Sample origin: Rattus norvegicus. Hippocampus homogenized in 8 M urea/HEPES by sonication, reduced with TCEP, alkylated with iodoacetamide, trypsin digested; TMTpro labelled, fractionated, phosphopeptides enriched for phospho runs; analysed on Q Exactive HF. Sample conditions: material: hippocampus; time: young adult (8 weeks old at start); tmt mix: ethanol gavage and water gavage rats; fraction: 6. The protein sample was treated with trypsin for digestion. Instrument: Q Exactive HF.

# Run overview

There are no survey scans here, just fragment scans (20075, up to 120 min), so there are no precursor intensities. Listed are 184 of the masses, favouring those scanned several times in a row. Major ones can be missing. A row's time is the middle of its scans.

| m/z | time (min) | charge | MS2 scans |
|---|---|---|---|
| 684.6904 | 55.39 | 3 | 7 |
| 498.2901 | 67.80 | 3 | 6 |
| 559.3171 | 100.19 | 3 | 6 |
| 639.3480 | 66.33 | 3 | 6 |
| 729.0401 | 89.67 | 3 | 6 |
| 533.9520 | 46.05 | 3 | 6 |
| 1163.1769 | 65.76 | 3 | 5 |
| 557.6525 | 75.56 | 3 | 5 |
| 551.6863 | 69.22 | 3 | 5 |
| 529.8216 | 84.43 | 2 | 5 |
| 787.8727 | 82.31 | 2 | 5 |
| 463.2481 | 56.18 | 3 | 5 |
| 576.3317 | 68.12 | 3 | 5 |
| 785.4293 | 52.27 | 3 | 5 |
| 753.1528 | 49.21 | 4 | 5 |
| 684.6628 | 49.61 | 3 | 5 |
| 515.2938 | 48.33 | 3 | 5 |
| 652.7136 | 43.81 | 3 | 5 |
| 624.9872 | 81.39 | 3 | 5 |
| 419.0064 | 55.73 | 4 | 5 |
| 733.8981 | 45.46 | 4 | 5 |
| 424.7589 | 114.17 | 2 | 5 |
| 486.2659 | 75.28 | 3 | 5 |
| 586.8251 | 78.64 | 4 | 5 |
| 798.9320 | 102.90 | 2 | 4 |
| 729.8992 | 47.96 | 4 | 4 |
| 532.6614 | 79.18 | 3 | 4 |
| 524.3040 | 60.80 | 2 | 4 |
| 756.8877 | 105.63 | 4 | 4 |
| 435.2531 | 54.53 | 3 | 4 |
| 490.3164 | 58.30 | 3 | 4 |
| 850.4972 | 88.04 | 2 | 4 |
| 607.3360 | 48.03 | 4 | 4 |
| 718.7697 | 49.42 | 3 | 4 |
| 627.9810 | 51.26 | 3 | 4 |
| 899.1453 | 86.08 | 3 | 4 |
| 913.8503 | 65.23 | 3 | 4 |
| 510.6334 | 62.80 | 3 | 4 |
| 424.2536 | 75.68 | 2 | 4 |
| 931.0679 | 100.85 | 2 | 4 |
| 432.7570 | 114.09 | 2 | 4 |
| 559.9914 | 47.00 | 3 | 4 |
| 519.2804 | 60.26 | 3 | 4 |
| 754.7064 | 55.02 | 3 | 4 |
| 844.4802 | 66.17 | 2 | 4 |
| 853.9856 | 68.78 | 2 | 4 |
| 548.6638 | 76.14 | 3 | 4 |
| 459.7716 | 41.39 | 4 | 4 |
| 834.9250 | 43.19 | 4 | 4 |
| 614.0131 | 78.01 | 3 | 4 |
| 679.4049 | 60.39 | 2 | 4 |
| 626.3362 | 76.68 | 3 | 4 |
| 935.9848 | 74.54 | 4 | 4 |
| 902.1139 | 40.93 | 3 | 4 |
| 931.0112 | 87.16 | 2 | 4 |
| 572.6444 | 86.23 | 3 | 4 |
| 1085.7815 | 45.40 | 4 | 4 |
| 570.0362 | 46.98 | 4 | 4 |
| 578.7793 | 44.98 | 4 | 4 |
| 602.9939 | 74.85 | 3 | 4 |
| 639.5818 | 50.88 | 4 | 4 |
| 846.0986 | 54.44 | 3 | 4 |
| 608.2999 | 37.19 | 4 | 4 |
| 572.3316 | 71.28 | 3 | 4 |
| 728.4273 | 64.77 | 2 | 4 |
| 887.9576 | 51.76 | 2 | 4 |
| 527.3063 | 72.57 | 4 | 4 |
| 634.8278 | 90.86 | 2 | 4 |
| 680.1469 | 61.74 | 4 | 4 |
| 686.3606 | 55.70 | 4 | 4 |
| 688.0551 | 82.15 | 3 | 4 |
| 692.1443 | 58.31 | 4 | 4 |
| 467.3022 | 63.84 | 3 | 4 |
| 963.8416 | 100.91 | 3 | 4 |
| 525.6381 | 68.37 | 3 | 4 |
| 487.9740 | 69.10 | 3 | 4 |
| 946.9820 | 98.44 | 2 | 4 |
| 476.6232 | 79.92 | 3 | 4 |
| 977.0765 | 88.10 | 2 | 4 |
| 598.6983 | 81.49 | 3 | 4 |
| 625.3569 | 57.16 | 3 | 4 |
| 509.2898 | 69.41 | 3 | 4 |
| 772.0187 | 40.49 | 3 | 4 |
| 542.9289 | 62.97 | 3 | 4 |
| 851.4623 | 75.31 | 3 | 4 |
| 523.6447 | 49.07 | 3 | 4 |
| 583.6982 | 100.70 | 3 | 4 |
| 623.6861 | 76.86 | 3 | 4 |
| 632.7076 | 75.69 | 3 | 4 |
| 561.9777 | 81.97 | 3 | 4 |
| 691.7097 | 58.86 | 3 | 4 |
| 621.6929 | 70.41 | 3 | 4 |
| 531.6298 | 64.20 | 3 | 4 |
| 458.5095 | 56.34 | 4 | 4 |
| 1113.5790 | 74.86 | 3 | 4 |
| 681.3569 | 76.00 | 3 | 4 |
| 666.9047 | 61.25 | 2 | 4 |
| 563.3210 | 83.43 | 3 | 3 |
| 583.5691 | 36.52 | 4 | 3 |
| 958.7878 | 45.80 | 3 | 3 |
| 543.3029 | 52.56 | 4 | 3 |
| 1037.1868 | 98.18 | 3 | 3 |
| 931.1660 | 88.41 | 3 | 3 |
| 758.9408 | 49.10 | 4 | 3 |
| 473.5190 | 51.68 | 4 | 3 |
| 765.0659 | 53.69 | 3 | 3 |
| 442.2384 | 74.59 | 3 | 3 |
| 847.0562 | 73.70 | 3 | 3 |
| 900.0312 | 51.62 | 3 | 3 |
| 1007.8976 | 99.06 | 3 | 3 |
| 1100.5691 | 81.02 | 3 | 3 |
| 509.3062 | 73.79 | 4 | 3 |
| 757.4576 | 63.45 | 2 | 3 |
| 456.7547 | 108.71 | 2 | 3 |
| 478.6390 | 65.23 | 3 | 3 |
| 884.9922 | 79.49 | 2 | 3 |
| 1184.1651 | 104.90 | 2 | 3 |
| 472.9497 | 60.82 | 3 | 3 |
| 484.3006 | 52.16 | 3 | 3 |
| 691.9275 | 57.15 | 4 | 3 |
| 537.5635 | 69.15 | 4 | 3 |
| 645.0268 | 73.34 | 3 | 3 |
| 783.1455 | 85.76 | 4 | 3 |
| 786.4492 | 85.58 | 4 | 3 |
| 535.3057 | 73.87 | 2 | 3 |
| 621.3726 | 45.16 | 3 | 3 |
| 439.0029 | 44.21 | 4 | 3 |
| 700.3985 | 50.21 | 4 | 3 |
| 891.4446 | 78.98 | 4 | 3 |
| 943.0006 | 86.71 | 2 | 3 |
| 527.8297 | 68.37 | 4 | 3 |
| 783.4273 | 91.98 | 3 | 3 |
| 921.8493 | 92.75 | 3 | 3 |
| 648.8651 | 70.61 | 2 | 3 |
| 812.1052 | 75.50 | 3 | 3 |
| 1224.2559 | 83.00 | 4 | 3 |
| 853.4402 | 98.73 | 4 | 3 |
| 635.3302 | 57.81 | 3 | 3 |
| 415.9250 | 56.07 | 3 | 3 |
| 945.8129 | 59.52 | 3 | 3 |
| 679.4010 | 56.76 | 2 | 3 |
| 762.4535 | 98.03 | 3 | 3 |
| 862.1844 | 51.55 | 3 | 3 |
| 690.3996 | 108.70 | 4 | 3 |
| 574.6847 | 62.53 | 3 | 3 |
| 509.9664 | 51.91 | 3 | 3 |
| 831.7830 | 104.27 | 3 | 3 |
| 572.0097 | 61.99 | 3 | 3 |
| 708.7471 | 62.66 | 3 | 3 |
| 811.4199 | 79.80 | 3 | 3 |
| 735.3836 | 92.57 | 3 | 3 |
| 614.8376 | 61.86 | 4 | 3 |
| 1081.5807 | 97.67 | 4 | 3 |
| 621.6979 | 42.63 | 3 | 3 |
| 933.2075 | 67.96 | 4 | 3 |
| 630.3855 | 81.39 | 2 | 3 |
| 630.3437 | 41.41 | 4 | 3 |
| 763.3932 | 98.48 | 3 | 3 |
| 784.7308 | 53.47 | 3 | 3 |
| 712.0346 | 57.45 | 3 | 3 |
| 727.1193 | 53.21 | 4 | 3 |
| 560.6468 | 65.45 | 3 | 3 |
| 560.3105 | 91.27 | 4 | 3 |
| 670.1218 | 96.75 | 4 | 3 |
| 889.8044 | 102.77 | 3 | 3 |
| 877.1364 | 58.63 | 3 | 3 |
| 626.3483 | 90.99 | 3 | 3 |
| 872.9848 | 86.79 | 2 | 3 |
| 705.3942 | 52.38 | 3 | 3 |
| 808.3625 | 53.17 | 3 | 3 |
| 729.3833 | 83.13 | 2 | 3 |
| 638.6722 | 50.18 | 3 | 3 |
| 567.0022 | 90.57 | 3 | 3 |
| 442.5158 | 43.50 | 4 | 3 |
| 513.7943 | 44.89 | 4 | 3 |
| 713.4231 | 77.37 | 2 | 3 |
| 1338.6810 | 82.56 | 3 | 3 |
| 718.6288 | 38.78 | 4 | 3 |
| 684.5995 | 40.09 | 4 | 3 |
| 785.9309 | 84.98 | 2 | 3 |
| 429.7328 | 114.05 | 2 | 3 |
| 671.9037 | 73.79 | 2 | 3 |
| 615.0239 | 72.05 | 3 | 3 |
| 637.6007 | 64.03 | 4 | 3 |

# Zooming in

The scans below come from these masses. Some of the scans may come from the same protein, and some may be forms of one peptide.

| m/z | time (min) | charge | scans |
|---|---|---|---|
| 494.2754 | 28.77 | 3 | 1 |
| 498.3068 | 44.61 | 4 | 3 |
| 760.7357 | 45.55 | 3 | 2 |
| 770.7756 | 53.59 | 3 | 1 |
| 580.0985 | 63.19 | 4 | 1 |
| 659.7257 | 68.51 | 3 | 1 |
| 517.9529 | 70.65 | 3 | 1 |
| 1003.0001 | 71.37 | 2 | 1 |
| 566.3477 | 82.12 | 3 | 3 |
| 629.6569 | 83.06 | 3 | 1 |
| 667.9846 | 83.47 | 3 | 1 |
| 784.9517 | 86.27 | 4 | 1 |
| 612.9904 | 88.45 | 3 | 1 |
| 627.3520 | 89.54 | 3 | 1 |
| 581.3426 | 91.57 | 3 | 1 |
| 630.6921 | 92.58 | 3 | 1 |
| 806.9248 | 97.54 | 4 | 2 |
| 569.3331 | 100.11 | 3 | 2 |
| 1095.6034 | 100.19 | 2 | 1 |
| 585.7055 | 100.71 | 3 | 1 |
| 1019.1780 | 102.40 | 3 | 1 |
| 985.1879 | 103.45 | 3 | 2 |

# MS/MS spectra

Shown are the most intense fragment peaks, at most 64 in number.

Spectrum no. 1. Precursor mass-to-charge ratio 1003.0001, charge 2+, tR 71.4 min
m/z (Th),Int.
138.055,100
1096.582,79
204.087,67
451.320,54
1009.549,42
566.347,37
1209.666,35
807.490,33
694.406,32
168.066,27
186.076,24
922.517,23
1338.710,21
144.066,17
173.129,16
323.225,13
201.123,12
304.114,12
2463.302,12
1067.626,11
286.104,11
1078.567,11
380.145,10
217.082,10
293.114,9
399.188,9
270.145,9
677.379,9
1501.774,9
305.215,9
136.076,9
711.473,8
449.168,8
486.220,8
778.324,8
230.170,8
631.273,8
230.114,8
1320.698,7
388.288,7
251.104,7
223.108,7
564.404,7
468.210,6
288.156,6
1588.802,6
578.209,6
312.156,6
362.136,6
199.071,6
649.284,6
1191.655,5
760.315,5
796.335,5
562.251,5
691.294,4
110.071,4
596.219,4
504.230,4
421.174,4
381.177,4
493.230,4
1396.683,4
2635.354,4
Peak annotations: 451.32 (y1 +K[+304.2071]), 566.35 (y2 +D), 694.41 (y3 +Q), 807.49 (y4 +L), 922.52 (y5 +D), 1009.55 (y6 +S), 1096.58 (y7 +S), 1209.67 (y8 +L), 1338.71 (y9 +E), 1501.77 (y10 +Y), 1588.80 (y11 +S), 201.12 (b2 +SL), 288.16 (b3 +S), 504.23 (b5 +ES), 796.34 (b7 +YE), 677.38 (y3-NH3), 1078.57 (y7-H2O), 1191.66 (y8-H2O), 1320.70 (y9-H2O), 270.15 (b3-H2O), 399.19 (b4-H2O), 486.22 (b5-H2O), 649.28 (b6-H2O), 778.32 (b7-H2O), 173.13 (a2), 199.07 (int. SE-H2O), 217.08 (int. SE), 223.11 (int. SY-CO), 251.10 (int. SY), 286.10 (int. SES-H2O), 293.11 (int. YE), 304.11 (int. SES), 362.14 (int. ESY-H2O), 380.15 (int. ESY), 493.23 (int. SYEL), 136.08 (imm(Y)), 305.22 (cleaved tag)
Likeliest peptide: SLSESYELSSDLQDK[+304.2071]
How sure: 99%
Protein: IQ motif and SEC7 domain-containing protein 1 (Iqsec1, A0A0G2JUG7)

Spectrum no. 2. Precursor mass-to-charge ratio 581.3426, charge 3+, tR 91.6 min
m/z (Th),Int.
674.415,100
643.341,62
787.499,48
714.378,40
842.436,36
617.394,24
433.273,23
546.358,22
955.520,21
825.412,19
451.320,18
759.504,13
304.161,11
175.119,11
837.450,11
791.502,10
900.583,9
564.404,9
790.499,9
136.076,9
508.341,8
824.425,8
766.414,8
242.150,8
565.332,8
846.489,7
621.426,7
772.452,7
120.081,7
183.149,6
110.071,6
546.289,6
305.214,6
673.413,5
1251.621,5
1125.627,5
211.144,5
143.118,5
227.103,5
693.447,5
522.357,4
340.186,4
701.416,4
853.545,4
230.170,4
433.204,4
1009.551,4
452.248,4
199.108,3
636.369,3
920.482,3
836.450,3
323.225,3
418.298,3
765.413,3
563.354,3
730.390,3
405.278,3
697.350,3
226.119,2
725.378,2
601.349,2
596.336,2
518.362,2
Peak annotations: 175.12 (y1 +R), 304.16 (y2 +E), 433.20 (y3 +E), 546.29 (y4 +L), 643.34 (y5 +P), 714.38 (y6 +A), 842.44 (y7 +Q), 955.52 (y8 +L), 1125.63 (y10 +GI), 433.27 (b1 +[+304.2071]-Q), 546.36 (b2 +L), 617.39 (b3 +A), 674.42 (b4 +G), 787.50 (b5 +I), 900.58 (b6 +L), 697.35 (y6-NH3), 824.43 (y7-H2O), 825.41 (y7-NH3), 405.28 (a1), 518.36 (a2), 759.50 (a5), 183.15 (int. PL-CO), 211.14 (int. PL), 242.15 (int. LQ), 340.19 (int. PLE), 305.21 (cleaved tag)
Likeliest peptide: [+304.2071]-QLAGILQAPLEER
How sure: 99%
Protein: Vacuolar protein-sorting-associated protein 36 (Vps36, P0C0A2)
Probably mixed in: [+304.2071]-M[+15.9949]IAEAIPELK[+304.2071], charge 3, m/z 580.35; its peaks: 451.32 (y1), 564.40 (y2), 565.33 (b2), 636.37 (b3), 693.45 (y3), 765.41 (b4), 790.50 (y4), 836.45 (b5)

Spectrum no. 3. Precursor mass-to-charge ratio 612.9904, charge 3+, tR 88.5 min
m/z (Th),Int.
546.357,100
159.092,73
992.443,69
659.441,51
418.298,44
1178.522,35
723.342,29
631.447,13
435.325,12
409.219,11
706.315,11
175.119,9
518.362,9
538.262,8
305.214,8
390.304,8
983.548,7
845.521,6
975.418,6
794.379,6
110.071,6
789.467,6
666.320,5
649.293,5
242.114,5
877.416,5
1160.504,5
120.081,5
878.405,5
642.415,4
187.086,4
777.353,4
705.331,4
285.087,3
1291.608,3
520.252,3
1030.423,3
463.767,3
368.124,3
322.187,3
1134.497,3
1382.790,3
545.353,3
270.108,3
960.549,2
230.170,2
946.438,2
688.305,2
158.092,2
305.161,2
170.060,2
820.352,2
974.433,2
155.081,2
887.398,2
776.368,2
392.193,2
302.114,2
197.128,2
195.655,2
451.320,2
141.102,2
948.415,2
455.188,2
Peak annotations: 175.12 (y1 +R), 322.19 (y2 +F), 409.22 (y3 +S), 538.26 (y4 +E), 666.32 (y5 +Q), 723.34 (y6 +G), 794.38 (y7 +A), 877.42 (y8 +T[-18.0106]), 992.44 (y9 +D), 1178.52 (y10 +W), 1291.61 (y11 +I), 418.30 (b1 +[+304.2071]-L), 546.36 (b2 +Q), 659.44 (b3 +I), 845.52 (b4 +W), 960.55 (b5 +D), 158.09 (y1-NH3), 305.16 (y2-NH3), 392.19 (y3-NH3), 520.25 (y4-H2O), 649.29 (y5-NH3), 705.33 (y6-H2O), 706.32 (y6-NH3), 776.37 (y7-H2O), 777.35 (y7-NH3), 974.43 (y9-H2O), 975.42 (y9-NH3), 1160.50 (y10-H2O), 642.42 (b3-NH3), 390.30 (a1), 518.36 (a2), 631.45 (a3), 155.08 (int. T[-18.0106]A), 270.11 (int. DT[-18.0106]A), 302.11 (int. WD), 120.08 (imm(F)), 159.09 (imm(W)), 305.21 (cleaved tag)
Likeliest peptide: [+304.2071]-LQIWDT[-18.0106]AGQESFR
How sure: 85%
Protein: RAB2B, member RAS oncogene family (Rab2b, A0ABZ3NNF3)

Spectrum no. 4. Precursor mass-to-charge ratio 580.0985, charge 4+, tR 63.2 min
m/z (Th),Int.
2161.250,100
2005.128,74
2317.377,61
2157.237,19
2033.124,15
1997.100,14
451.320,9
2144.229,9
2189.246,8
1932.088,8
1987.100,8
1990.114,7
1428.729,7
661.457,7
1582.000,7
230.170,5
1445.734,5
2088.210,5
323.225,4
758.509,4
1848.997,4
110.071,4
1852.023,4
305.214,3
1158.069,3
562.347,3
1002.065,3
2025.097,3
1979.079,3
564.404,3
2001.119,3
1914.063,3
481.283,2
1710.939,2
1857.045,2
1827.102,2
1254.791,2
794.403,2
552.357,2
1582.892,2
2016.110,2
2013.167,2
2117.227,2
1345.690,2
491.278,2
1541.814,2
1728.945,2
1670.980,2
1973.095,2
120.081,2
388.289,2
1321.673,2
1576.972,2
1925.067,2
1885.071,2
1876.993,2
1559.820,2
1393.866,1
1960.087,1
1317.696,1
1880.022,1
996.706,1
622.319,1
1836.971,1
Peak annotations: 451.32 (y1 +K[+304.2071]), 996.71 (y3 +LK[+304.2071]), 1254.79 (y5 +EE), 1827.10 (y10), 491.28 (b2 +[+304.2071]-GE), 622.32 (b3 +M), 794.40 (b5 +TA), 1321.67 (b9), 1393.87 (y6-NH3), 2317.38 (precursor), 305.21 (cleaved tag)
Likeliest peptide: [+304.2071]-GEMTALREELK[+304.2071]K[+304.2071]
How sure: 90%
Protein: a variant or close relative of Cytoplasmic dynein 1 heavy chain 1 (Dync1h1, P38650)

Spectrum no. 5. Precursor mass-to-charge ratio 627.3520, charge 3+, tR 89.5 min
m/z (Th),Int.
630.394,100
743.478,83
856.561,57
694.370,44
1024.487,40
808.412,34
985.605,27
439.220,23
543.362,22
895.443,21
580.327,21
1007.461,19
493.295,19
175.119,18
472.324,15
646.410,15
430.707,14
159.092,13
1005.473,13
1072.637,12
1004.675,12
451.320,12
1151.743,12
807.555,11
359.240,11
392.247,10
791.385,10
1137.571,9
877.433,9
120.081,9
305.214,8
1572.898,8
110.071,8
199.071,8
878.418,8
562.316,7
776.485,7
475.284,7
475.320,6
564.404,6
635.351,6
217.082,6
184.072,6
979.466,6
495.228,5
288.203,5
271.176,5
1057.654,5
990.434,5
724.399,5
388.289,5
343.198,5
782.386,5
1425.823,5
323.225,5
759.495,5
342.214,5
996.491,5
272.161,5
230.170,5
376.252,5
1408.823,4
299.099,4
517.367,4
Peak annotations: 175.12 (y1 +R), 288.20 (y2 +L), 359.24 (y3 +A), 472.32 (y4 +L), 543.36 (y5 +A), 630.39 (y6 +S), 743.48 (y7 +L), 856.56 (y8 +L), 985.61 (y9 +E), 1072.64 (y10 +S), 392.25 (b1 +[+304.2071]-S), 493.30 (b2 +T), 580.33 (b3 +S), 694.37 (b4 +N), 808.41 (b5 +N), 895.44 (b6 +S), 1024.49 (b7 +E), 1137.57 (b8 +L), 271.18 (y2-NH3), 342.21 (y3-NH3), 475.28 (b2-H2O), 562.32 (b3-H2O), 791.39 (b5-NH3), 877.43 (b6-H2O), 878.42 (b6-NH3), 1007.46 (b7-NH3), 996.49 (a7), 199.07 (int. SE-H2O), 217.08 (int. SE), 272.16 (int. LSA), 343.20 (int. SALA), 305.21 (cleaved tag)
Likeliest peptide: [+304.2071]-STSNNSELLSALALR
How sure: 99%
Protein: Transmembrane protein 143 (Tmem143, D3ZSD8)

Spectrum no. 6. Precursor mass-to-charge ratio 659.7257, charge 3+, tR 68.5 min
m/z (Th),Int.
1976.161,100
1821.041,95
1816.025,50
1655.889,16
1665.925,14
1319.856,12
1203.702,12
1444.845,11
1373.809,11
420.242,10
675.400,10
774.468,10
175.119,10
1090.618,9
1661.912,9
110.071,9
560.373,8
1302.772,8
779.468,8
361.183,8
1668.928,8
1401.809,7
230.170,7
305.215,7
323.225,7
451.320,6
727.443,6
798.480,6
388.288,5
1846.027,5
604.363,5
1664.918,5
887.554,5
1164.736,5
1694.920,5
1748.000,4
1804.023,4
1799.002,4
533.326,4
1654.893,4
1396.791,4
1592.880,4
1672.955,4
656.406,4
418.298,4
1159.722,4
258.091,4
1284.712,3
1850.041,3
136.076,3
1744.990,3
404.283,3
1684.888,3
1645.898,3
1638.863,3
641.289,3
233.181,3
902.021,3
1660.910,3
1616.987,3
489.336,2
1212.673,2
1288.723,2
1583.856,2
Peak annotations: 175.12 (y1 +R), 361.18 (y3 +GE), 1090.62 (y7), 1203.70 (y8 +I), 1302.77 (y9 +V), 1373.81 (y10 +A), 1444.85 (y11 +A), 779.47 (y12²⁺ +I), 420.24 (b1 +[+304.2071]-D), 533.33 (b2 +I), 604.36 (b3 +A), 675.40 (b4 +A), 774.47 (b5 +V), 887.55 (b6 +I), 1319.86 (b7 +K[+304.2071]), 1616.99 (b10 +PAE), 902.02 (b12²⁺ +GE), 641.29 (y6-NH3), 305.22 (cleaved tag)
Likeliest peptide: [+304.2071]-DIAAVIK[+304.2071]PAEGER
How sure: 99%
Protein: RNA polymerase II-associated protein 3 (Rpap3, Q68FQ7)

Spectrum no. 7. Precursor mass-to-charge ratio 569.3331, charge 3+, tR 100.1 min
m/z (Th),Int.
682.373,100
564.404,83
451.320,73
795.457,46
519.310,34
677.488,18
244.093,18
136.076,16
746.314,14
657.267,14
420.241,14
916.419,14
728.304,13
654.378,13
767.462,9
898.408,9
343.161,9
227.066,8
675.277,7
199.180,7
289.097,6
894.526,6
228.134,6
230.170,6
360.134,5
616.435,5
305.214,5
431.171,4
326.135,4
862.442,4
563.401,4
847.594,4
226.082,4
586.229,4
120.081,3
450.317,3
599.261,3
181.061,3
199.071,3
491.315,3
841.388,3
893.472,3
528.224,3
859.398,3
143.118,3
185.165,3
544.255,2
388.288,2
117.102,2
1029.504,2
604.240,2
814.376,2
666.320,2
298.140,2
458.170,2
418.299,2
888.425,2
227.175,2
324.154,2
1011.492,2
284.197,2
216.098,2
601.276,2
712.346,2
Peak annotations: -
Likeliest peptide: not identified

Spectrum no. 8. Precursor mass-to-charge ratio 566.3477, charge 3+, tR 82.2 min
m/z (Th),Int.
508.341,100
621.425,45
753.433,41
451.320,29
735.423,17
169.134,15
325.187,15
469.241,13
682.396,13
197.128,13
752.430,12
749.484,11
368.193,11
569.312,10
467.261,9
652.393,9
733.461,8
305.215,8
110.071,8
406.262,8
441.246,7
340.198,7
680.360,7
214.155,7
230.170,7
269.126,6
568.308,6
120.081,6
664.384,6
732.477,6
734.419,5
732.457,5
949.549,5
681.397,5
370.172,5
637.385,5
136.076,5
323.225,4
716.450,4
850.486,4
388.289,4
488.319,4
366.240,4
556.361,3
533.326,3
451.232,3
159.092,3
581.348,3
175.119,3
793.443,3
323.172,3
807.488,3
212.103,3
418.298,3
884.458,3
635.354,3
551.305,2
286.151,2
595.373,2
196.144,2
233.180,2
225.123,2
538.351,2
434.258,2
Peak annotations: 451.32 (y1 +K[+304.2071]), 508.34 (y2 +G), 621.43 (y3 +L), 749.48 (y4 +Q), 370.17 (b4), 469.24 (b5 +V), 568.31 (b6 +V), 681.40 (b7 +L), 752.43 (b8 +A), 732.46 (y4-NH3), 451.23 (b5-H2O), 734.42 (b8-H2O), 441.25 (a5), 169.13 (int. PV-CO), 197.13 (int. PV), 212.10 (int. PN), 269.13 (int. PNG), 325.19 (int. PVQ), 368.19 (int. PNGV), 467.26 (int. PNGVV), 305.22 (cleaved tag)
Likeliest peptide: TPNGVVLAPVQLGK[+304.2071]
How sure: 99%
Protein: Cytoplasmic dynein 1 heavy chain 1 (Dync1h1, P38650)

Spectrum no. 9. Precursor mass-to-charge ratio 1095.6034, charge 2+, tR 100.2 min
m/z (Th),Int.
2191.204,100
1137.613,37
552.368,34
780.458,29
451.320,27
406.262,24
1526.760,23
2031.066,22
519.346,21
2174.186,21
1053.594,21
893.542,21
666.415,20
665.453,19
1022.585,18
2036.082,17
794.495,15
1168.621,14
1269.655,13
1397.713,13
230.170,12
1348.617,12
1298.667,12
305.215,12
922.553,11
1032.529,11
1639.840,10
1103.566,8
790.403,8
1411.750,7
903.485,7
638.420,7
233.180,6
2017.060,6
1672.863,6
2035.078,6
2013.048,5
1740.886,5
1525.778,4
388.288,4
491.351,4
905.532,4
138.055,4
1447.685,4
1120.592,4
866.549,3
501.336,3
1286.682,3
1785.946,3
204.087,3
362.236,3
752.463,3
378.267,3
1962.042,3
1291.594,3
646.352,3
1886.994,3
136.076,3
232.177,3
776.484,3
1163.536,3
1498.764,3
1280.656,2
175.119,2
Peak annotations: 451.32 (y1 +K[+304.2071]), 552.37 (y2 +T), 665.45 (y3 +I), 794.50 (y4 +E), 922.55 (y5 +Q), 1053.59 (y6 +M), 1168.62 (y7 +D), 406.26 (b1 +[+304.2071]-T), 519.35 (b2 +L), 666.42 (b3 +F), 780.46 (b4 +N), 893.54 (b5 +L), 1022.59 (b6 +E), 1137.61 (b7 +D), 776.48 (y4-H2O), 905.53 (y5-NH3), 501.34 (b2-H2O), 1120.59 (b7-NH3), 378.27 (a1), 491.35 (a2), 638.42 (a3), 752.46 (a4), 305.22 (cleaved tag)
Likeliest peptide: [+304.2071]-TLFNLEDMQEITK[+304.2071]
How sure: 99%
Protein: Protein NDRG4 (Ndrg4, Q9Z2L9)

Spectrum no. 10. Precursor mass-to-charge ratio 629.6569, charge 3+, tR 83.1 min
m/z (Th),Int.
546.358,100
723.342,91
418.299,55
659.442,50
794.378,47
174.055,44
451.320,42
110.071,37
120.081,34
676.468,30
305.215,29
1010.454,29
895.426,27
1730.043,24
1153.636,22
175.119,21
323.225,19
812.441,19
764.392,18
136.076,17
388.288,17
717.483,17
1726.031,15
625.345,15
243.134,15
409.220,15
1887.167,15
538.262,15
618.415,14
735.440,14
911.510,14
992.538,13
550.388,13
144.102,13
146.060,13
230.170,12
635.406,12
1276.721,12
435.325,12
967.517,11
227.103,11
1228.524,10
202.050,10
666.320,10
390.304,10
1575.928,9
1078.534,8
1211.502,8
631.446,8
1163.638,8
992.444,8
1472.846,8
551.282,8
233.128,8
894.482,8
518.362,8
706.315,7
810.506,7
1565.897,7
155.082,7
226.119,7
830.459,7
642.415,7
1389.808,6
Compared with scan 3, the neutral mass is about 50.00 Da heavier. Recurring here: scan 3's b2, b3, y1, y3, y4, y5, y6 and y7. Moved by the same mass: that scan's y10 to 1228.52.
Peak annotations: 175.12 (y1 +R), 409.22 (y3 +SF), 538.26 (y4 +E), 666.32 (y5 +Q), 723.34 (y6 +G), 794.38 (y7 +A), 895.43 (y8 +T), 1010.45 (y9 +D), 1228.52 (y10 +W[+31.9898]), 418.30 (b1 +[+304.2071]-L), 546.36 (b2 +Q), 659.44 (b3 +I), 992.54 (b5 +W[+31.9898]D), 706.32 (y6-NH3), 992.44 (y9-H2O), 1211.50 (y10-NH3), 642.42 (b3-NH3), 390.30 (a1), 518.36 (a2), 631.45 (a3), 120.08 (imm(F)), 305.22 (cleaved tag)
Likeliest peptide: [+304.2071]-LQIW[+31.9898]DTAGQESFR
How sure: 90%
Protein: RAB2B, member RAS oncogene family (Rab2b, A0ABZ3NNF3)

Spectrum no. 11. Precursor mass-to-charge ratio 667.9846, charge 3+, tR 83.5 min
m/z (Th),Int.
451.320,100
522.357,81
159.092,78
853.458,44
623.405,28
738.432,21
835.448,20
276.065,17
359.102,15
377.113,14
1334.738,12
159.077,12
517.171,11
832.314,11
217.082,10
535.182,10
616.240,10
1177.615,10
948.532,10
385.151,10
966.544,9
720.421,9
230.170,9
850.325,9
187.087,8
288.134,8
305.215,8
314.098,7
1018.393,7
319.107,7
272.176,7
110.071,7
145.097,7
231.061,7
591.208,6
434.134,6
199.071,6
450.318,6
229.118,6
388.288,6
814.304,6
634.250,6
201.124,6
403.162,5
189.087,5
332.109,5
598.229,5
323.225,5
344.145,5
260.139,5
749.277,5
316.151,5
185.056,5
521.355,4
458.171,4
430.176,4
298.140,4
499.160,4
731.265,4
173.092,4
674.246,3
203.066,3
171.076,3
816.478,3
Peak annotations: 451.32 (y1 +K[+304.2071]), 522.36 (y2 +A), 623.41 (y3 +T), 738.43 (y4 +D), 853.46 (y5 +D), 966.54 (y6 +L), 159.08 (b2 +SA), 319.11 (b3 +C[+57.0215]), 434.13 (b4 +D), 535.18 (b5 +T), 634.25 (b6 +V), 749.28 (b7 +D), 850.33 (b8 +T), 720.42 (y4-H2O), 835.45 (y5-H2O), 948.53 (y6-H2O), 517.17 (b5-H2O), 616.24 (b6-H2O), 731.27 (b7-H2O), 832.31 (b8-H2O), 1018.39 (b9-H2O), 145.10 (int. TA-CO), 173.09 (int. TA), 189.09 (int. DT-CO), 199.07 (int. DT-H2O), 201.12 (int. TV), 203.07 (int. DD-CO), 217.08 (int. DT), 229.12 (int. LD), 231.06 (int. DD), 260.14 (int. TW-CO), 276.07 (int. C[+57.0215]D), 288.13 (int. TW), 298.14 (int. DTV-H2O), 314.10 (int. DDT-H2O), 316.15 (int. DTV), 332.11 (int. DDT), 344.15 (int. LDD), 359.10 (int. C[+57.0215]DT-H2O), 377.11 (int. C[+57.0215]DT), 385.15 (int. DTW-H2O), 403.16 (int. DTW), 159.09 (imm(W)), 305.22 (cleaved tag)
Likeliest peptide: SAC[+57.0215]DTVDTWLDDTAK[+304.2071]
How sure: 99%
Protein: Cytoplasmic dynein 1 heavy chain 1 (Dync1h1, P38650)

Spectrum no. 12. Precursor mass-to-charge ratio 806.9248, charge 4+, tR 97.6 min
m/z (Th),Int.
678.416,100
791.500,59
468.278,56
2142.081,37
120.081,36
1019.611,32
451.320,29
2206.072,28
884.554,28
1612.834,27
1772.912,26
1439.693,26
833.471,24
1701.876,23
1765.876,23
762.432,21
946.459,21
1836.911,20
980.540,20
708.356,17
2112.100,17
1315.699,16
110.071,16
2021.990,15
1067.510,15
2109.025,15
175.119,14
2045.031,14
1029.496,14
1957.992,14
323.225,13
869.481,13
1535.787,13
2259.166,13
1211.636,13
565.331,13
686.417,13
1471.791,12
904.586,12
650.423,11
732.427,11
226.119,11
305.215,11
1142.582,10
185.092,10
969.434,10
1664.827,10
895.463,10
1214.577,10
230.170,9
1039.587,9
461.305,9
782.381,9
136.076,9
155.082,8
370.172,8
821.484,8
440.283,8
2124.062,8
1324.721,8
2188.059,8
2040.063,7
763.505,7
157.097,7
Peak annotations: 175.12 (y1 +R), 1535.79 (y9), 1664.83 (y10 +E), 1765.88 (y11 +T), 1836.91 (y12 +A), 2021.99 (y14 +GQ), 2109.03 (y15 +S), 2206.07 (y16 +P), 468.28 (b1 +[+304.2071]-Y), 565.33 (b2 +P), 678.42 (b3 +L), 791.50 (b4 +I), 904.59 (b5 +I), 1019.61 (b6 +D), 1211.64 (y7-CH4SO), 1324.72 (y8-CH4SO), 1471.79 (y9-CH4SO), 1701.88 (y11-CH4SO), 1772.91 (y12-CH4SO), 1957.99 (y14-CH4SO), 2045.03 (y15-CH4SO), 2142.08 (y16-CH4SO), 2188.06 (y16-H2O), 440.28 (a1), 650.42 (a3), 763.51 (a4), 1612.83 (precursor²⁺), 157.10 (int. PS-CO), 185.09 (int. PS), 370.17 (int. PSGQ), 120.08 (imm(F)), 136.08 (imm(Y)), 305.22 (cleaved tag)
Likeliest peptide: [+304.2071]-YPLIIDPSGQATEFIM[+15.9949]NEYK[+304.2071]DR
How sure: 99%
Protein: Cytoplasmic dynein 1 heavy chain 1 (Dync1h1, P38650)
Probably mixed in: [+304.2071]-TLQDAFPGAFGDLYTQNTR, charge 3, m/z 807.08; its peaks: 762.43 (b4), 782.38 (y6), 833.47 (b5), 895.46 (y7), 980.54 (b6), 1067.51 (y9), 1214.58 (y10), 1439.69 (y13)

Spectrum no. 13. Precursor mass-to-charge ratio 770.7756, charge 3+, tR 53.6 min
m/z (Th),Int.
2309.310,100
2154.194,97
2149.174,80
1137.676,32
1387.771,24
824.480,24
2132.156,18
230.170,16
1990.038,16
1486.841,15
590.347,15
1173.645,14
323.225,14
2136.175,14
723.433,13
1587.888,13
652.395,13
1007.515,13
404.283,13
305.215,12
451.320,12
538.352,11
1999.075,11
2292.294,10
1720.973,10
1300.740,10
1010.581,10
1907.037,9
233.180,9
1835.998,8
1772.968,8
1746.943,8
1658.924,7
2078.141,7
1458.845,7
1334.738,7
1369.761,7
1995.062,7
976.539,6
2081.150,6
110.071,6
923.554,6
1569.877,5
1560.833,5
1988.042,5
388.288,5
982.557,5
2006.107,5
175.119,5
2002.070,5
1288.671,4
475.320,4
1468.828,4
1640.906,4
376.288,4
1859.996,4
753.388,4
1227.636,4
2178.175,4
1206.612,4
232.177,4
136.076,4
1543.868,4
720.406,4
Peak annotations: 451.32 (y1 +K[+304.2071]), 538.35 (y2 +S), 652.40 (y3 +N), 723.43 (y4 +A), 824.48 (y5 +T), 923.55 (y6 +V), 1010.58 (y7 +S), 1173.65 (y8 +Y), 1288.67 (y9 +D), 1720.97 (y10 +K[+304.2071]), 1836.00 (y11 +D), 1907.04 (y12 +A), 404.28 (b1 +[+304.2071]-V), 475.32 (b2 +A), 590.35 (b3 +D), 1137.68 (b5 +K[+304.2071]D), 1300.74 (b6 +Y), 1387.77 (b7 +S), 1486.84 (b8 +V), 1587.89 (b9 +T), 1658.92 (b10 +A), 1772.97 (b11 +N), 1860.00 (b12 +S), 1369.76 (b7-H2O), 1468.83 (b8-H2O), 1569.88 (b9-H2O), 1640.91 (b10-H2O), 376.29 (a1), 1458.85 (a8), 136.08 (imm(Y)), 305.22 (cleaved tag)
Likeliest peptide: [+304.2071]-VADK[+304.2071]DYSVTANSK[+304.2071]
How sure: 99%
Protein: L-lactate dehydrogenase B chain (Ldhb, P42123)

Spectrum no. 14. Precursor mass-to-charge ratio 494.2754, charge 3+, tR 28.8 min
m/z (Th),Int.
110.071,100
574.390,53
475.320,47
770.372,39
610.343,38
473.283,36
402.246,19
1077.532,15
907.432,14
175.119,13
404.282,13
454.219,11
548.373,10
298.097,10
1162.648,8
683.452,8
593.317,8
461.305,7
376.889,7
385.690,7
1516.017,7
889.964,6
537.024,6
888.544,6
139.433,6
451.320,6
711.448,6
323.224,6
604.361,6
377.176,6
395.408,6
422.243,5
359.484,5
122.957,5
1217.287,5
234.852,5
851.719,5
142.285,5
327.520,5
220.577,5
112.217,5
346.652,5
Peak annotations: 175.12 (y1 +R), 402.25 (y4 +GLG), 473.28 (y5 +A), 610.34 (y6 +H), 770.37 (y7 +C[+57.0215]), 385.69 (y7²⁺), 907.43 (y8 +H), 454.22 (y8²⁺), 1077.53 (y10 +AV), 404.28 (b1 +[+304.2071]-V), 475.32 (b2 +A), 574.39 (b3 +V), 711.45 (b4 +H), 593.32 (y6-NH3), 377.18 (y7-NH3²⁺), 683.45 (a4), 298.10 (int. HC[+57.0215]), 110.07 (imm(H))
Likeliest peptide: [+304.2071]-VAVHC[+57.0215]HAGLGR
How sure: 99%
Protein: Protein tyrosine phosphatase domain-containing protein 1 (Ptpdc1, A6J6Y8)

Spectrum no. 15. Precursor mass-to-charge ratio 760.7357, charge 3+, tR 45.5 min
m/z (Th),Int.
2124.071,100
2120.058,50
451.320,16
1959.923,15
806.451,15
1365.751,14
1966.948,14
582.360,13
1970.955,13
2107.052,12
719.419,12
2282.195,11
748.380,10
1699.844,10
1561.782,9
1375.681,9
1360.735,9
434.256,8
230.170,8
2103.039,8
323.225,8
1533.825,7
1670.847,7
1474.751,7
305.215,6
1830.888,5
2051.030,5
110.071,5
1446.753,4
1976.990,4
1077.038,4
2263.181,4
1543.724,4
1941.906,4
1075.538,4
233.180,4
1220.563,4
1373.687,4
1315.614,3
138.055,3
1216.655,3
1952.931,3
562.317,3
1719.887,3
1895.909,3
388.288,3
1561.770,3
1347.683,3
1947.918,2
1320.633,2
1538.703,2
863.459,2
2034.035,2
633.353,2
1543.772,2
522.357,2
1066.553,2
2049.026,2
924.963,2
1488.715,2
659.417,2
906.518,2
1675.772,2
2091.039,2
Peak annotations: -
Likeliest peptide: unknown

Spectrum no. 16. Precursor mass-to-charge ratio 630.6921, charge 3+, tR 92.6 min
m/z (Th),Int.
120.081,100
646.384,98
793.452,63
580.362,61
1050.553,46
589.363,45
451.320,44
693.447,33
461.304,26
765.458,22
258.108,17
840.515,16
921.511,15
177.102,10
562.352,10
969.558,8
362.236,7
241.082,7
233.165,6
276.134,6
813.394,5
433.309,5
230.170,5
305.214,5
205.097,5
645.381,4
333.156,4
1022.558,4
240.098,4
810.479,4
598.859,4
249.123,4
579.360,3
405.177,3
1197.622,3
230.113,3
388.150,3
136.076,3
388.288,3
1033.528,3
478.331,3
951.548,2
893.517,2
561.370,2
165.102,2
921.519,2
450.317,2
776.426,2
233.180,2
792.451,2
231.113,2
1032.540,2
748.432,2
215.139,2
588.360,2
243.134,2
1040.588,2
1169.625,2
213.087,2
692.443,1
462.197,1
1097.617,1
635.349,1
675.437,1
Peak annotations: 451.32 (y1 +K[+304.2071]), 580.36 (y2 +E), 693.45 (y3 +L), 840.52 (y4 +F), 969.56 (y5 +E), 1097.62 (y6 +Q), 362.24 (b1 +[+304.2071]-G), 461.30 (b2 +V), 589.36 (b3 +Q), 646.38 (b4 +G), 793.45 (b5 +F), 921.51 (b6 +Q), 1050.55 (b7 +E), 1197.62 (b8 +F), 562.35 (y2-H2O), 675.44 (y3-H2O), 951.55 (y5-H2O), 776.43 (b5-NH3), 1032.54 (b7-H2O), 1033.53 (b7-NH3), 433.31 (a2), 561.37 (a3), 765.46 (a5), 893.52 (a6), 1022.56 (a7), 1169.63 (a8), 177.10 (int. GF-CO), 205.10 (int. GF), 215.14 (int. LE-CO), 230.11 (int. QE-CO), 240.10 (int. QE-H2O), 243.13 (int. LE), 258.11 (int. QE), 276.13 (int. FQ), 333.16 (int. QGF), 405.18 (int. FQE), 462.20 (int. GFQE), 120.08 (imm(F)), 305.21 (cleaved tag)
Likeliest peptide: [+304.2071]-GVQGFQEFLEK[+304.2071]
How sure: 99%
Protein: Family with sequence similarity 120 member C (Fam120c, A0A8I6A052)

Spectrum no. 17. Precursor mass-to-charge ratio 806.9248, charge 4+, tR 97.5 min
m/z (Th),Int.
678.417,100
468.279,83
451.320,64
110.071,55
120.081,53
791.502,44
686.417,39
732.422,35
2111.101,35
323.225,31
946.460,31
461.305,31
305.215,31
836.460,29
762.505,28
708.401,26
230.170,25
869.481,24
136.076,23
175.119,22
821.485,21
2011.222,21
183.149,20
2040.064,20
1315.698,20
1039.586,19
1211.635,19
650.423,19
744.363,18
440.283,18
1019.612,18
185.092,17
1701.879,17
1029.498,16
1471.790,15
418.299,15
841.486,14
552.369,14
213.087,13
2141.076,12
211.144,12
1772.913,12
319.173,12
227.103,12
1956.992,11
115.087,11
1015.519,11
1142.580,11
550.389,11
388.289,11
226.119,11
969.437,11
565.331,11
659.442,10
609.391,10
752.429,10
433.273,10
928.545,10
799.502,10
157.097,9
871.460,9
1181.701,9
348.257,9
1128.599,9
Same precursor as scan 12 and at about the same time. Recurring here: that scan's b1, b2, b3, b4, b6 and y1.
Peak annotations: 175.12 (y1 +R), 1128.60 (y6), 468.28 (b1 +[+304.2071]-Y), 565.33 (b2 +P), 678.42 (b3 +L), 791.50 (b4 +I), 1019.61 (b6 +ID), 1211.64 (y7-CH4SO), 1471.79 (y9-CH4SO), 1701.88 (y11-CH4SO), 1772.91 (y12-CH4SO), 440.28 (a1), 650.42 (a3), 120.08 (imm(F)), 136.08 (imm(Y)), 305.22 (cleaved tag)
Likeliest peptide: [+304.2071]-YPLIIDPSGQATEFIM[+15.9949]NEYK[+304.2071]DR
How sure: 90%
Protein: Cytoplasmic dynein 1 heavy chain 1 (Dync1h1, P38650)

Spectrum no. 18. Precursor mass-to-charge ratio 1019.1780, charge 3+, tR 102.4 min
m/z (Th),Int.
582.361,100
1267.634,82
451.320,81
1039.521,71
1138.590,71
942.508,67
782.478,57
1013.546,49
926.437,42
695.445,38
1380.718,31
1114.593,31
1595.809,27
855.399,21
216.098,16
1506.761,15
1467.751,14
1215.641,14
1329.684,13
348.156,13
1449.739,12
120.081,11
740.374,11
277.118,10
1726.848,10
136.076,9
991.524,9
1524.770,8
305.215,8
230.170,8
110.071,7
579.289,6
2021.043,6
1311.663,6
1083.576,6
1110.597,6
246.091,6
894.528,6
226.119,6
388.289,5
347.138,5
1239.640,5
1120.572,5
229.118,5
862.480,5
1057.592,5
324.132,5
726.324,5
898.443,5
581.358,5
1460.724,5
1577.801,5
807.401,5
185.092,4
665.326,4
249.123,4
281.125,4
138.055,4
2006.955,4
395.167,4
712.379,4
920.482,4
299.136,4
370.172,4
Peak annotations: 451.32 (y1 +K[+304.2071]), 582.36 (y2 +M), 695.45 (y3 +L), 782.48 (y4 +S), 942.51 (y5 +C[+57.0215]), 1013.55 (y6 +A), 1114.59 (y7 +T), 1215.64 (y8 +T), 1329.68 (y9 +N), 1460.72 (y10 +M), 277.12 (b2 +FE), 348.16 (b3 +A), 740.37 (b7), 855.40 (b8 +D), 926.44 (b9 +A), 1039.52 (b10 +L), 1138.59 (b11 +V), 1267.63 (b12 +E), 1380.72 (b13 +L), 1467.75 (b14 +S), 1524.77 (b15 +G), 1595.81 (b16 +A), 1726.85 (b17 +M), 1311.66 (y9-H2O), 1120.57 (b11-H2O), 1449.74 (b14-H2O), 1506.76 (b15-H2O), 1577.80 (b16-H2O), 249.12 (a2), 712.38 (a7), 898.44 (a9), 1110.60 (a11), 1239.64 (a12), 216.10 (int. NT), 229.12 (int. VE), 246.09 (int. MN), 324.13 (int. AHD), 347.14 (int. MNT), 395.17 (int. AAHD), 110.07 (imm(H)), 120.08 (imm(F)), 305.22 (cleaved tag)
Likeliest peptide: FEALAAHDALVELSGAMNTTAC[+57.0215]SLMK[+304.2071]
How sure: 99%
Protein: Fumarate hydratase, mitochondrial (Fh, P14408)

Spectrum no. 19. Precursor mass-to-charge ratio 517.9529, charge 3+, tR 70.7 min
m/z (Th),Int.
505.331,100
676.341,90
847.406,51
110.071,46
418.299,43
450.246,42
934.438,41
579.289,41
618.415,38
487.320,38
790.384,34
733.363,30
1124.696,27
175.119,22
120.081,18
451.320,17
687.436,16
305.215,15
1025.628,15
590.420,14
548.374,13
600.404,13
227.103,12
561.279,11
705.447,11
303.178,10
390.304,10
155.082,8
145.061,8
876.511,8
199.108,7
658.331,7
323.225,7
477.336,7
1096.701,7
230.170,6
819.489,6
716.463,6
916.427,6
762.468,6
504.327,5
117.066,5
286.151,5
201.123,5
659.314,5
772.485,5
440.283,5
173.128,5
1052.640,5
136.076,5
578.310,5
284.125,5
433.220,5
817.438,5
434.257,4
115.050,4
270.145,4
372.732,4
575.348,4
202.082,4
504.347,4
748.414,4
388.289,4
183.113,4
Peak annotations: 175.12 (y1 +R), 303.18 (y2 +Q), 450.25 (y3 +F), 579.29 (y4 +E), 676.34 (y5 +P), 733.36 (y6 +G), 790.38 (y7 +G), 847.41 (y8 +G), 934.44 (y9 +S), 418.30 (b1 +[+304.2071]-L), 505.33 (b2 +S), 618.42 (b3 +L), 705.45 (b4 +S), 762.47 (b5 +G), 819.49 (b6 +G), 876.51 (b7 +G), 286.15 (y2-NH3), 433.22 (y3-NH3), 561.28 (y4-H2O), 658.33 (y5-H2O), 659.31 (y5-NH3), 916.43 (y9-H2O), 487.32 (b2-H2O), 600.40 (b3-H2O), 687.44 (b4-H2O), 390.30 (a1), 477.34 (a2), 590.42 (a3), 115.05 (int. GG), 117.07 (int. SG-CO), 145.06 (int. SG), 155.08 (int. GP), 173.13 (int. SL-CO), 183.11 (int. SL-H2O), 199.11 (int. PE-CO), 201.12 (int. SL), 202.08 (int. SGG), 227.10 (int. PE), 284.13 (int. GPE), 120.08 (imm(F)), 305.22 (cleaved tag)
Likeliest peptide: [+304.2071]-LSLSGGGPEFQR
How sure: 99%
Protein: C-Jun-amino-terminal kinase-interacting protein 2 (Mapk8ip2, G3V9M2)

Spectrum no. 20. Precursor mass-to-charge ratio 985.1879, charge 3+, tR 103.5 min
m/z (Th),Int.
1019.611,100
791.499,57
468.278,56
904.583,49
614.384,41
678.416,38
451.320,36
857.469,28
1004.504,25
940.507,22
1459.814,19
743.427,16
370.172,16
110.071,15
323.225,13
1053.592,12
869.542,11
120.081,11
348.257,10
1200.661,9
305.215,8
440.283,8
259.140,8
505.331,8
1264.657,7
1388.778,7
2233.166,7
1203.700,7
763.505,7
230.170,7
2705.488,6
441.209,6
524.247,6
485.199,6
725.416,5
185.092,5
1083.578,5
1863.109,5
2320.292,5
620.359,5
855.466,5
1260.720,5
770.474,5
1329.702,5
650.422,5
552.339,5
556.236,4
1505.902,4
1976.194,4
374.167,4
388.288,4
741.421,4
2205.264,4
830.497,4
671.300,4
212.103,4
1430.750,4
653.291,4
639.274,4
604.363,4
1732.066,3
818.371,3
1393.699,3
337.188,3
Relative to scan 12, the neutral mass is about 271.13 Da lighter. Recurring here: that scan's b1, b3, b4, b5 and b6. Moved by the same mass: that scan's y9 to 1264.66 (y7 here), y10 to 1393.70 (y8 here).
Peak annotations: 451.32 (y1 +K[+304.2071]), 614.38 (y2 +Y), 743.43 (y3 +E), 857.47 (y4 +N), 1004.50 (y5 +M[+15.9949]), 1264.66 (y7 +FI), 1393.70 (y8 +E), 468.28 (b1 +[+304.2071]-Y), 678.42 (b3 +PL), 791.50 (b4 +I), 904.58 (b5 +I), 1019.61 (b6 +D), 1203.70 (b8 +PS), 1260.72 (b9 +G), 1388.78 (b10 +Q), 1459.81 (b11 +A), 725.42 (y3-H2O), 940.51 (y5-CH4SO), 1053.59 (y6-CH4SO), 1200.66 (y7-CH4SO), 1329.70 (y8-CH4SO), 1430.75 (y9-CH4SO), 440.28 (a1), 650.42 (a3), 763.51 (a4), 185.09 (int. PS), 370.17 (int. PSGQ), 441.21 (int. PSGQA), 552.34 (int. PLIID), 120.08 (imm(F)), 305.22 (cleaved tag)
Likeliest peptide: [+304.2071]-YPLIIDPSGQATEFIM[+15.9949]NEYK[+304.2071]
How sure: 99%
Protein: Cytoplasmic dynein 1 heavy chain 1 (Dync1h1, P38650)

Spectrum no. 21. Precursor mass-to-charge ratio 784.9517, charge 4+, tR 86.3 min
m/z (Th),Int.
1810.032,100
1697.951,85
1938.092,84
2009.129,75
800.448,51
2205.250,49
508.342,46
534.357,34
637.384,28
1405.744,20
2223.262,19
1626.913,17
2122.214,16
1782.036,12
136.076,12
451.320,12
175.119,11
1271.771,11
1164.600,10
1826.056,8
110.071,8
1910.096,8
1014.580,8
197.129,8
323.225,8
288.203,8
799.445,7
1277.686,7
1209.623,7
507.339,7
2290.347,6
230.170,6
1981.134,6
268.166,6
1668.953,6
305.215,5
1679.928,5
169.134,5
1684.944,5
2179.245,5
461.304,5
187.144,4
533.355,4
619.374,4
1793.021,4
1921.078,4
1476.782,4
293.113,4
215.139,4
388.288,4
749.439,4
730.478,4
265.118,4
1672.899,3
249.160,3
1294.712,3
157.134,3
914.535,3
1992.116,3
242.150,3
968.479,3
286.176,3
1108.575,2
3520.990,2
Peak annotations: 451.32 (y1 +K[+304.2071]), 508.34 (y2 +G), 637.38 (y3 +E), 800.45 (y4 +Y), 1014.58 (y6 +TI), 534.36 (b2 +TK[+304.2071]), 730.48 (b4 +PV), 1271.77 (b9), 749.44 (b11²⁺ +PE), 1626.91 (b12 +E), 1697.95 (b13 +A), 619.37 (y3-H2O), 1679.93 (b13-H2O), 1793.02 (b14-H2O), 1921.08 (b15-H2O), 1992.12 (b16-H2O), 268.17 (int. ALT-H2O), 286.18 (int. ALT), 136.08 (imm(Y)), 305.22 (cleaved tag)
Likeliest peptide: TK[+304.2071]PVTGNLRPEEALQALTIYEGK[+304.2071]
How sure: 99%
Protein: Cytoplasmic dynein 1 heavy chain 1 (Dync1h1, P38650)

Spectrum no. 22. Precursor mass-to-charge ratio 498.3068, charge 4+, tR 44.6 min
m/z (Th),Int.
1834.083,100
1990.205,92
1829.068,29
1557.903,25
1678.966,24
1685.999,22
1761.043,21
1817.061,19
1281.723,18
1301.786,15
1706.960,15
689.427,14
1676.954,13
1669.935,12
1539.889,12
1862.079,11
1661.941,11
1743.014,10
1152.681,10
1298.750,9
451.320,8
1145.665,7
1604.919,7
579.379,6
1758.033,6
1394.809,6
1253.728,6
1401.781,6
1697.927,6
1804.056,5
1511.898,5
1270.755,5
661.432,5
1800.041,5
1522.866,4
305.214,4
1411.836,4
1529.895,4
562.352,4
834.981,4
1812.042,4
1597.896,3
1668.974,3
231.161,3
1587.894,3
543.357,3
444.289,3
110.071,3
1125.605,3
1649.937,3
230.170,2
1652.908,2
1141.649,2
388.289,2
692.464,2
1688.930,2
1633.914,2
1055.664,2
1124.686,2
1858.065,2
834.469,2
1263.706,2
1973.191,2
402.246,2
Peak annotations: 451.32 (y1 +K[+304.2071]), 579.38 (y2 +Q), 692.46 (y3 +L), 402.25 (y7³⁺), 1301.79 (y8 +P), 1529.90 (y10 +VE), 231.16 (b1²⁺ +[+304.2071]-R), 689.43 (b3 +VE), 1055.66 (b6 +PLR), 1298.75 (b8 +NE), 1411.84 (b9 +L), 1539.89 (b10 +Q), 562.35 (y2-NH3), 1511.90 (y10-H2O), 543.36 (b2-NH3), 1152.68 (b7-NH3), 1281.72 (b8-NH3), 1394.81 (b9-NH3), 1522.87 (b10-NH3), 661.43 (a3), 1270.76 (a8), 1990.21 (precursor), 305.21 (cleaved tag)
Likeliest peptide: [+304.2071]-RVEPLRNELQK[+304.2071]
How sure: 99%
Protein: Cytoplasmic dynein 1 heavy chain 1 (Dync1h1, P38650)

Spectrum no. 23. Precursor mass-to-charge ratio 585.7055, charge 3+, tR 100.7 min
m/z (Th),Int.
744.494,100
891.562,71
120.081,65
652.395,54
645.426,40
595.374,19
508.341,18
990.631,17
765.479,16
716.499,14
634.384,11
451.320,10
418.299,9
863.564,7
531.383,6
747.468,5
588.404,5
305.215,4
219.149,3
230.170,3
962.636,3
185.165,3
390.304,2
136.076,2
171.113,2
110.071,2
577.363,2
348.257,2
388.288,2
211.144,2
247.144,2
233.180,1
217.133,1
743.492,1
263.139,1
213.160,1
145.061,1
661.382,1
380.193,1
Peak annotations: 451.32 (y1 +K[+304.2071]), 508.34 (y2 +G), 595.37 (y3 +S), 652.40 (y4 +G), 765.48 (y5 +I), 418.30 (b1 +[+304.2071]-I), 531.38 (b2 +L), 588.40 (b3 +G), 645.43 (b4 +G), 744.49 (b5 +V), 891.56 (b6 +F), 990.63 (b7 +V), 577.36 (y3-H2O), 634.38 (y4-H2O), 747.47 (y5-H2O), 390.30 (a1), 716.50 (a5), 863.56 (a6), 962.64 (a7), 145.06 (int. GS), 171.11 (int. LG), 185.17 (int. VI-CO), 213.16 (int. VI), 219.15 (int. VF-CO), 247.14 (int. VF), 120.08 (imm(F)), 305.22 (cleaved tag)
Likeliest peptide: [+304.2071]-ILGGVFVIGSGK[+304.2071]
How sure: 99%
Protein: Peroxiredoxin-like 2A (Prxl2a, Q6AXX6)

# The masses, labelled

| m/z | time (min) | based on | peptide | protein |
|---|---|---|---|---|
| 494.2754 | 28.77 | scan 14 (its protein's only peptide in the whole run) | [+304.2071]-VAVHC[+57.0215]HAGLGR | Ptpdc1 (rests on one peptide) |
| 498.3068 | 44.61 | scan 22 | [+304.2071]-RVEPLRNELQK[+304.2071] | Dync1h1 |
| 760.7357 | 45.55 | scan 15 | unknown | - |
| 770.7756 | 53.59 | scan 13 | [+304.2071]-VADK[+304.2071]DYSVTANSK[+304.2071] | Ldhb |
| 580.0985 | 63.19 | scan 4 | [+304.2071]-GEMTALREELK[+304.2071]K[+304.2071] | a variant or close relative of Dync1h1 |
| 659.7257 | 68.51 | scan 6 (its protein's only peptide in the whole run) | [+304.2071]-DIAAVIK[+304.2071]PAEGER | Rpap3 (rests on one peptide) |
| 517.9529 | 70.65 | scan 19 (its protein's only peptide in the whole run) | [+304.2071]-LSLSGGGPEFQR | Mapk8ip2 (rests on one peptide) |
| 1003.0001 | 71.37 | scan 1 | SLSESYELSSDLQDK[+304.2071] | Iqsec1 |
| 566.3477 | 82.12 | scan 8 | TPNGVVLAPVQLGK[+304.2071] | Dync1h1 |
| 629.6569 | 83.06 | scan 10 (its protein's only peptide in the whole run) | [+304.2071]-LQIW[+31.9898]DTAGQESFR | Rab2b (rests on one peptide) |
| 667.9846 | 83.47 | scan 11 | SAC[+57.0215]DTVDTWLDDTAK[+304.2071] | Dync1h1 |
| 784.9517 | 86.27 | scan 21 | TK[+304.2071]PVTGNLRPEEALQALTIYEGK[+304.2071] | Dync1h1 |
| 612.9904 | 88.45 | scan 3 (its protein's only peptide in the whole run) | [+304.2071]-LQIWDT[-18.0106]AGQESFR | Rab2b (rests on one peptide) |
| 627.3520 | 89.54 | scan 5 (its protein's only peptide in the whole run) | [+304.2071]-STSNNSELLSALALR | Tmem143 (rests on one peptide) |
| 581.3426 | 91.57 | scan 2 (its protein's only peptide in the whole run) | [+304.2071]-QLAGILQAPLEER | Vps36 (rests on one peptide) |
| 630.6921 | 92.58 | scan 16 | [+304.2071]-GVQGFQEFLEK[+304.2071] | Fam120c |
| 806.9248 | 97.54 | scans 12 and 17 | [+304.2071]-YPLIIDPSGQATEFIM[+15.9949]NEYK[+304.2071]DR | Dync1h1 |
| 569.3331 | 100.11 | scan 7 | unknown | - |
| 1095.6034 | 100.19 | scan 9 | [+304.2071]-TLFNLEDMQEITK[+304.2071] | Ndrg4 |
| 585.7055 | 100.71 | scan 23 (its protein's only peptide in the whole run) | [+304.2071]-ILGGVFVIGSGK[+304.2071] | Prxl2a (rests on one peptide) |
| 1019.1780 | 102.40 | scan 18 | FEALAAHDALVELSGAMNTTAC[+57.0215]SLMK[+304.2071] | Fh |
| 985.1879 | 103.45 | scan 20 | [+304.2071]-YPLIIDPSGQATEFIM[+15.9949]NEYK[+304.2071] | Dync1h1 |

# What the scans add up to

- Scans 4, 8, 11, 12, 17, 20, 21 and 22: 7 peptides of Cytoplasmic dynein 1 heavy chain 1 (Dync1h1, P38650) or of its close relatives.